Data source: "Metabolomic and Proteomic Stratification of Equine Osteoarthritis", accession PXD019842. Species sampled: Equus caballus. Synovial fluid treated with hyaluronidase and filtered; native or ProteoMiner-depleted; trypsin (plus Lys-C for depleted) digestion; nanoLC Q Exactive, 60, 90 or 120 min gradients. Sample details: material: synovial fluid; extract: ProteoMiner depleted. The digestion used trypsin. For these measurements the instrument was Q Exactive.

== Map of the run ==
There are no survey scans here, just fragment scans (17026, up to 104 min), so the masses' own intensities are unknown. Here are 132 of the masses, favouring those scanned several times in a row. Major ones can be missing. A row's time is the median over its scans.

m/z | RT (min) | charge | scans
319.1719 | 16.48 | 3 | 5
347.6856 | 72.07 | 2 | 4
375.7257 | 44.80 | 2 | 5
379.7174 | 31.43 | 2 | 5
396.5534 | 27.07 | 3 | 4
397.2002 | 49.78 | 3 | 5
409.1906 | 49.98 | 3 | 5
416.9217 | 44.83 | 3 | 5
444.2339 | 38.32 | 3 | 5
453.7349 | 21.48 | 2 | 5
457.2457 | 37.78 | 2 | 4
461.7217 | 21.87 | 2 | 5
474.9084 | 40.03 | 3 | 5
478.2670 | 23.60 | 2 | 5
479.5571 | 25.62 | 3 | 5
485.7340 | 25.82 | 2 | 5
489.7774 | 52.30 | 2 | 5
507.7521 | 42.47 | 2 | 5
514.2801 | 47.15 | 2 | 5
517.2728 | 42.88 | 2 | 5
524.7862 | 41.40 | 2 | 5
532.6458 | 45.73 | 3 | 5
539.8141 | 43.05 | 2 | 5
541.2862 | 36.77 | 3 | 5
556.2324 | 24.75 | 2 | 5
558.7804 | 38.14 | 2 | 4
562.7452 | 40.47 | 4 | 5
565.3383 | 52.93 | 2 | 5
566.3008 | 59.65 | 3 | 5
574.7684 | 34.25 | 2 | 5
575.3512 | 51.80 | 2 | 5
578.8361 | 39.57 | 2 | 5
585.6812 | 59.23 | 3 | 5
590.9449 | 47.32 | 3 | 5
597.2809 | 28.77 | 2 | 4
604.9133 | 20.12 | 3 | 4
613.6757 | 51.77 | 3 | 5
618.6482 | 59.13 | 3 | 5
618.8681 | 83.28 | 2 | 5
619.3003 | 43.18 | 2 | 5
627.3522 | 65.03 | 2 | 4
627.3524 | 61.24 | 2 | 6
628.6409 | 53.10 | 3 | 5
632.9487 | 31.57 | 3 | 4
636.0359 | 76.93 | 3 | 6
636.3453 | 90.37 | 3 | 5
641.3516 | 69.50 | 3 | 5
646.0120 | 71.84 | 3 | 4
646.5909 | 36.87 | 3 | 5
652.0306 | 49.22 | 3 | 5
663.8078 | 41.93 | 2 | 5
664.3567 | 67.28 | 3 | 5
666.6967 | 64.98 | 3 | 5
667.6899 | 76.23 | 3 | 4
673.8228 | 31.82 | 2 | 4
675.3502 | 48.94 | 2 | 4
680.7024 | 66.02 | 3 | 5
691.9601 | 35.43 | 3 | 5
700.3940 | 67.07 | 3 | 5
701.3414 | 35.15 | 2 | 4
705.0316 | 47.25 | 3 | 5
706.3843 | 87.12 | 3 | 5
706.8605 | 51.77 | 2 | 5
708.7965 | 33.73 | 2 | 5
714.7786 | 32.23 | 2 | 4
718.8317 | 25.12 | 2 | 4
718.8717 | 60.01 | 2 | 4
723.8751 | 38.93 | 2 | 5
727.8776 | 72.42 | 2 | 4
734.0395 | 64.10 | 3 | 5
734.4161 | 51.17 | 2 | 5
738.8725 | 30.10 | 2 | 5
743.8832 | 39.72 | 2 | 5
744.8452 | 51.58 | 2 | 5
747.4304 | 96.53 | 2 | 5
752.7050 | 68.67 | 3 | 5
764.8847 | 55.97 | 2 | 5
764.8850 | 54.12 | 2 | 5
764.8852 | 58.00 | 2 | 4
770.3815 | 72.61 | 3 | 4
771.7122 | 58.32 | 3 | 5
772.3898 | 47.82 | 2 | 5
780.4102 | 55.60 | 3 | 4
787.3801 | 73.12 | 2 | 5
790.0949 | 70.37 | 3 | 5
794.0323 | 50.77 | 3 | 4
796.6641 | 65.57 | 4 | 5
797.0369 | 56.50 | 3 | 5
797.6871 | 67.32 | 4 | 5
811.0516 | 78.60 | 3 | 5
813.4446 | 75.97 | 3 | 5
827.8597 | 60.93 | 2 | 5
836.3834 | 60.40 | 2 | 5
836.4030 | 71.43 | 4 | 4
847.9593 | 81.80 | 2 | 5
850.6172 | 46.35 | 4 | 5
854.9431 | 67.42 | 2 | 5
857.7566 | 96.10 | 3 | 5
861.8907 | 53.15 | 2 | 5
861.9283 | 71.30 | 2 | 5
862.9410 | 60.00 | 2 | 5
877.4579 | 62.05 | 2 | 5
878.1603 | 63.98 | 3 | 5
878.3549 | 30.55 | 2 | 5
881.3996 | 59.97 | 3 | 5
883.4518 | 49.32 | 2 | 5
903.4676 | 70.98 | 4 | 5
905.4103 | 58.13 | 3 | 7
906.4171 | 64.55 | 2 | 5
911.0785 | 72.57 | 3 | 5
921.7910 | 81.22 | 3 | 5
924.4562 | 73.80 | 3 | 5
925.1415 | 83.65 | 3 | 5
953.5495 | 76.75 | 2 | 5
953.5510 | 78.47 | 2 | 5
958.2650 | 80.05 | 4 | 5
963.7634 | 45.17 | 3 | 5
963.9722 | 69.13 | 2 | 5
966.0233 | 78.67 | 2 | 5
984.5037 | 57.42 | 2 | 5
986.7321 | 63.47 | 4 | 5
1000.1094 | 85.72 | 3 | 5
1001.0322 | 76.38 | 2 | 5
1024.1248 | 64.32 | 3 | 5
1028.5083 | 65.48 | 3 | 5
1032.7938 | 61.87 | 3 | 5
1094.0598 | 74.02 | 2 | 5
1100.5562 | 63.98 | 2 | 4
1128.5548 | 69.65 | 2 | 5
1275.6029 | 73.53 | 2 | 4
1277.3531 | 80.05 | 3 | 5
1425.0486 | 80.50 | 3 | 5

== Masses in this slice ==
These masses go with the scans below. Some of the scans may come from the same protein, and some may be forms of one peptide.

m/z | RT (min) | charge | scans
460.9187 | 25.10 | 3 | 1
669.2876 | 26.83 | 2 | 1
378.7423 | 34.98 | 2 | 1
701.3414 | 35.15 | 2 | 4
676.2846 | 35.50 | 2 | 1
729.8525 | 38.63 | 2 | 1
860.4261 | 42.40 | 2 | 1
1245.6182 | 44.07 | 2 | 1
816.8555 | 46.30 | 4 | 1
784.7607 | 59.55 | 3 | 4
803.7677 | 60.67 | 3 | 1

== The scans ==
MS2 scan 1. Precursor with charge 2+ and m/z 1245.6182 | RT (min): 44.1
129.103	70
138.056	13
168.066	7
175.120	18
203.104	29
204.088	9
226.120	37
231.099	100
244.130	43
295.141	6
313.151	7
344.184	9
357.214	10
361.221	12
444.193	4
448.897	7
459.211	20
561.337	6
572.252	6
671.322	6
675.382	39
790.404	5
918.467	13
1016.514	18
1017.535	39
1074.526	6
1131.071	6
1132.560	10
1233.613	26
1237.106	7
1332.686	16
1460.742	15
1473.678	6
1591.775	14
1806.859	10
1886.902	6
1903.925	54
Fragment annotation: 175.120 (y1), 203.104 (a2), 231.099 (b2), 244.130 (DK internal), 295.141 (PSQ-H2O internal), 313.151 (PSQ internal), 344.184 (b3), 357.214 (IDK internal), 361.221 (y3), 444.193 (PSQM internal), 459.211 (b4), 561.337 (y5), 572.252 (PSQMQ internal), 671.322 (b12-NH3²⁺), 675.382 (y6), 790.404 (y7), 918.467 (y8), 1016.514 (y18²⁺), 1017.535 (y9), 1132.560 (y10), 1233.613 (y11), 1237.106 (precursor-NH3²⁺), 1332.686 (y12), 1460.742 (y13), 1591.775 (y14), 1806.859 (y16), 1886.902 (y17-NH3), 1903.925 (y17)
Potential peptides:
- TEIDKPSQMQVTDVQDNSISVR | 99%
From: Fibronectin (FN1, Q28377)

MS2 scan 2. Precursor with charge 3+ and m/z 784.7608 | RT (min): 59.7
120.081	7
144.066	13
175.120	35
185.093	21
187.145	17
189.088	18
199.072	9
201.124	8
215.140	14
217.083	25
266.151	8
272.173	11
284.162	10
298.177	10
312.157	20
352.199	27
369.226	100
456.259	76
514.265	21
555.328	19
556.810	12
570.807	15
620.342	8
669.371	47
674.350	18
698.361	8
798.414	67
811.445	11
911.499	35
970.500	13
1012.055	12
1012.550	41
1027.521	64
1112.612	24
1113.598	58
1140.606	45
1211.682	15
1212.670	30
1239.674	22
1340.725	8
Fragment annotation: 175.120 (y1), 185.093 (SP internal), 187.145 (TL-CO internal), 189.088 (a2), 199.072 (b2-H2O), 201.124 (VT internal), 215.140 (TL internal), 217.083 (b2), 266.151 (VSP-H2O internal), 272.173 (y2), 284.162 (VSP internal), 312.157 (b3-H2O), 352.199 (y3-NH3), 369.226 (y3), 456.259 (y4), 514.265 (b10²⁺), 555.328 (y5), 570.807 (b11²⁺), 620.342 (b12²⁺), 669.371 (y6), 674.350 (b6), 798.414 (y7), 911.499 (y8), 970.500 (b9), 1012.055 (y19²⁺), 1012.550 (y9), 1027.521 (b10), 1112.612 (a11), 1113.598 (y10), 1140.606 (b11), 1211.682 (a12), 1212.670 (y11), 1239.674 (b12), 1340.725 (b13)
Potential peptides:
- DTLTSRPAQGIVTTLENVSPPR | 99%
From: Fibronectin (FN1, Q28377)

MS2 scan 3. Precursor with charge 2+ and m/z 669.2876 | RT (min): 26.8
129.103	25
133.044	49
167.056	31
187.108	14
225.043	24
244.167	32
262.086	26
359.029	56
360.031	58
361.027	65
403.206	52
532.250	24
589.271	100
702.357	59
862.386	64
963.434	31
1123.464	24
Fragment annotation: 133.044 (imm(C(cam))), 187.108 (a2), 262.086 (C(cam)T internal), 403.206 (y4), 532.250 (y5), 589.271 (y6), 702.357 (y7), 862.386 (y8), 963.434 (y9), 1123.464 (y10)
Potential peptides:
- VDC(cam)TC(cam)LGEGNGR | 99%
From: Fibronectin (FN1, Q28377)

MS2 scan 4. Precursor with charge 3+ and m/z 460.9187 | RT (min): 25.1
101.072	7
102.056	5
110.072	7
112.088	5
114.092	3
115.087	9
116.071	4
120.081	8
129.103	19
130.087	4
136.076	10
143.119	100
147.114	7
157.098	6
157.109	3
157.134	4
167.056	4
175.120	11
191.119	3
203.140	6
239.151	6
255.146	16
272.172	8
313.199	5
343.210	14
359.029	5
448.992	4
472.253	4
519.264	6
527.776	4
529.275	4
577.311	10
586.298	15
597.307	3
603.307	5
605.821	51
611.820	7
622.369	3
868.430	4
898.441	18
Fragment annotation: -
Potential peptides: not identified

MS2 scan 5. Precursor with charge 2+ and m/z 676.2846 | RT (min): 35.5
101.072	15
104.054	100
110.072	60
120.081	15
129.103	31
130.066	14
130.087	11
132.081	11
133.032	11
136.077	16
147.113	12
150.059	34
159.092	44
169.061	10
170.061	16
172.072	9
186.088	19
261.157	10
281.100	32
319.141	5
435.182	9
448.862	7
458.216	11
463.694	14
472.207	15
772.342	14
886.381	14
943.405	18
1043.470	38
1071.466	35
Fragment annotation: 101.072 (imm(Q)), 104.054 (imm(M)), 150.059 (y1), 159.092 (imm(W)), 172.072 (NG internal), 186.088 (QG internal), 281.100 (y2), 435.182 (b7-NH3²⁺), 458.216 (b3), 463.694 (b8-NH3²⁺), 472.207 (b8²⁺), 772.342 (b6), 886.381 (b7), 943.405 (b8), 1043.470 (a9), 1071.466 (b9)
Potential peptides:
- WDRQGENGQMM | 99%
From: Fibronectin (FN1, Q28377)

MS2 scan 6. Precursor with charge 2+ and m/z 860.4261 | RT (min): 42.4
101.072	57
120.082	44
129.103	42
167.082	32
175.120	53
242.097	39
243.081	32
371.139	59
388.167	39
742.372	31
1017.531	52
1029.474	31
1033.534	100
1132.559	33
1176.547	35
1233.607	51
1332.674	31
Against scan 1, the neutral mass is about 770.38 Da lighter. The peaks in common include scan 1's y1, y9, y10, y11 and y12.
Fragment annotation: 101.072 (a1), 175.120 (y1), 242.097 (b2-H2O), 243.081 (b2-NH3), 371.139 (b3-NH3), 388.167 (b3), 1017.531 (y9), 1132.559 (y10), 1233.607 (y11), 1332.674 (y12)
Potential peptides:
- QMQVTDVQDNSISVR | 90%
From: Fibronectin (FN1, Q28377)

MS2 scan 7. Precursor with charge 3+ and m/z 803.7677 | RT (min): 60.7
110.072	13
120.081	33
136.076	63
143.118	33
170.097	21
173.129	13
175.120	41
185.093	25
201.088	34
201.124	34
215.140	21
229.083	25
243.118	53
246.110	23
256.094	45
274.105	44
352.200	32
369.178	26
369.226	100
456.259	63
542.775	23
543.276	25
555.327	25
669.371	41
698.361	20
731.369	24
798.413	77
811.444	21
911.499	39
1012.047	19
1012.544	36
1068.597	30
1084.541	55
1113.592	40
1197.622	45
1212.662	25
Against scan 2, this peptide measures about 57.02 Da heavier. The peaks in common include that scan's y5, y6, y7, y8, y9, y10, y11 and y19²⁺. Moved by the same mass, divided by the ion's charge: that scan's b2 to 274.105, b6 to 731.369, b10 to 1084.541, b10²⁺ to 542.775, b11 to 1197.622.
Fragment annotation: 173.129 (VT-CO internal), 175.120 (y1), 185.093 (SP internal), 201.124 (VT internal), 215.140 (TL internal), 246.110 (a2), 256.094 (b2-H2O), 274.105 (b2), 352.200 (y3-NH3), 369.178 (b3-H2O), 369.226 (y3), 456.259 (y4), 542.775 (b10²⁺), 543.276 (b10²⁺+i), 555.327 (y5), 669.371 (y6), 731.369 (b6), 798.413 (y7), 911.499 (y8), 1012.047 (y19²⁺), 1012.544 (y9), 1068.597 (y20²⁺), 1084.541 (b10), 1113.592 (y10), 1197.622 (b11), 1212.662 (y11)
Potential peptides:
- (cam)-DTLTSRPAQGIVTTLENVSPPR | 70%
From: Fibronectin (FN1, Q28377), if the peptide is right

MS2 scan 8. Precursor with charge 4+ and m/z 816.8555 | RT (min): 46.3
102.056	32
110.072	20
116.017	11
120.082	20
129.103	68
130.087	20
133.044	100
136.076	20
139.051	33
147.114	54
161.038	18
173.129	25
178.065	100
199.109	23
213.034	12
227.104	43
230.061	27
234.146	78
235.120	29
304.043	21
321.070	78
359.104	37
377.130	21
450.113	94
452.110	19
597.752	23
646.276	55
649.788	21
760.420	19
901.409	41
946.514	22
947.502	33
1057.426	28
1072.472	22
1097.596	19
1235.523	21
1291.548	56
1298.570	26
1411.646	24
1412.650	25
Fragment annotation: 102.056 (imm(E)), 110.072 (imm(H)), 129.103 (y1-H2O), 130.087 (y1-NH3), 133.044 (a1), 147.114 (y1), 199.109 (PE-CO internal), 227.104 (PE internal), 234.146 (y2), 235.120 (PH internal), 321.070 (b2), 450.113 (b3), 597.752 (y10²⁺), 646.276 (y11²⁺), 901.409 (y23³⁺), 1057.426 (y9), 1291.548 (y11)
Potential peptides:
- C(cam)C(cam)ELPALRDEETC(cam)PELPHSC(cam)SC(cam)SEISK | 90%
From: Collagen alpha-1(XIV) chain (COL14A1, A0A9L0RD15)

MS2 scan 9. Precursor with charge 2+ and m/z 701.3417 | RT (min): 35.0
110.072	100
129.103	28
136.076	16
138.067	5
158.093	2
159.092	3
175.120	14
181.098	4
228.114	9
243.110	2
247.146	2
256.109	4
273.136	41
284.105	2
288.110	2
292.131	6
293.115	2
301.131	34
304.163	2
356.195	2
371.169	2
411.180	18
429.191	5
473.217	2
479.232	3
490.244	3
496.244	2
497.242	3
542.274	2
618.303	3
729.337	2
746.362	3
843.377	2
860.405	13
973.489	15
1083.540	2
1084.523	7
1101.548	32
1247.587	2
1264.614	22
Fragment annotation: 110.072 (imm(H)), 136.076 (imm(Y)), 158.093 (y1-NH3), 159.092 (imm(W)), 175.120 (y1), 243.110 (NQ internal), 273.136 (a2), 292.131 (YQ internal), 301.131 (b2), 304.163 (y2), 356.195 (QIN internal), 371.169 (NQQ internal), 411.180 (b3-H2O), 429.191 (b3), 473.217 (y3-NH3), 490.244 (y3), 542.274 (b4), 618.303 (y4), 729.337 (y5-NH3), 746.362 (y5), 843.377 (y6-NH3), 860.405 (y6), 973.489 (y7), 1083.540 (y8-H2O), 1084.523 (y8-NH3), 1101.548 (y8), 1247.587 (y9-NH3), 1264.614 (y9)
Potential peptides:
- HYQINQQWER | 99%
From: Fibronectin (FN1, Q28377)

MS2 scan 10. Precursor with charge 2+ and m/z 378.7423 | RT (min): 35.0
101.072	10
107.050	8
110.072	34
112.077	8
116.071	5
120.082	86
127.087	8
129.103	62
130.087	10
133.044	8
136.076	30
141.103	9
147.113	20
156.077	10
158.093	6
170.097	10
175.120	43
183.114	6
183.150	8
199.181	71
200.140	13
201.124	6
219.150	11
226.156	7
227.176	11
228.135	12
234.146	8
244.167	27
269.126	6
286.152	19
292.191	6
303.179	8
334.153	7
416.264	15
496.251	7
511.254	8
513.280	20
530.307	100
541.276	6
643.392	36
Fragment annotation: 101.072 (a1), 158.093 (y1-NH3), 175.120 (y1), 200.140 (a2), 228.135 (b2), 286.152 (y3-NH3), 303.179 (y3), 416.264 (y4)
Potential peptides:
- (cam)-AVLLAGR | 50%
- LLLNGAR | 10%
- QVIAVAR | 5%
Another sequence also explains some of the peaks.
From: S-adenosylmethionine synthase (MAT2A, F7CFY5), if the peptide is right

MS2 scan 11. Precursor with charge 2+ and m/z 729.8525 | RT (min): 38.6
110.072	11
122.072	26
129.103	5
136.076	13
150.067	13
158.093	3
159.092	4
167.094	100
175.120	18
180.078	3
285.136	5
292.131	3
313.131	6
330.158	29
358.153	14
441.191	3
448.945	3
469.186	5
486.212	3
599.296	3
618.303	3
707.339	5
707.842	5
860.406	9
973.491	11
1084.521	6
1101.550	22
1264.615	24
Relative to scan 9, this peptide measures about 57.02 Da heavier. Recurring here: scan 9's y1, y4, y6, y7, y8 and y9. Shifted by that mass: scan 9's b2 to 358.153, b3 to 486.212, b4 to 599.296.
Fragment annotation: 110.072 (imm(H)), 136.076 (imm(Y)), 158.093 (y1-NH3), 159.092 (imm(W)), 167.094 (a1), 175.120 (y1), 292.131 (YQ internal), 330.158 (a2), 358.153 (b2), 469.186 (b3-NH3), 486.212 (b3), 599.296 (b4), 618.303 (y4), 860.406 (y6), 973.491 (y7), 1084.521 (y8-NH3), 1101.550 (y8), 1264.615 (y9)
Potential peptides:
- H(cam)YQINQQWER | 65%
- (cam)-HYQINQQWER | 25%
The doubt is over which residue is modified.
From: Fibronectin (FN1, Q28377)

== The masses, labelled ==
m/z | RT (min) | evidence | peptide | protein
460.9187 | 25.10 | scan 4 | unassigned | -
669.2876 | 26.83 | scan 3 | VDC(cam)TC(cam)LGEGNGR | FN1
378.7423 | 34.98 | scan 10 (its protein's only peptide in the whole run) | (cam)-AVLLAGR (only a guess) | MAT2A, if the peptide is right (rests on one peptide)
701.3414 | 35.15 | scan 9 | HYQINQQWER | FN1
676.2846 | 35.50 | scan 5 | WDRQGENGQMM | FN1
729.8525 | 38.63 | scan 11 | H(cam)YQINQQWER (site uncertain) | FN1
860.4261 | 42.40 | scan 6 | QMQVTDVQDNSISVR | FN1
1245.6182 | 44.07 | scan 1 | TEIDKPSQMQVTDVQDNSISVR | FN1
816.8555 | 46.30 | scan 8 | C(cam)C(cam)ELPALRDEETC(cam)PELPHSC(cam)SC(cam)SEISK | COL14A1
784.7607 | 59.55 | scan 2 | DTLTSRPAQGIVTTLENVSPPR | FN1
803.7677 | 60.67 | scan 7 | (cam)-DTLTSRPAQGIVTTLENVSPPR (uncertain) | FN1, if the peptide is right

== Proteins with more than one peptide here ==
- Scans 1, 2, 3, 5, 6, 9 and 11: 6 peptides of Fibronectin (FN1, Q28377). These scans cover residues 58-67, 211-222, 1631-1652, 1888-1909 and 2355-2365 of its 2477 residues. Scan 7 may belong here too.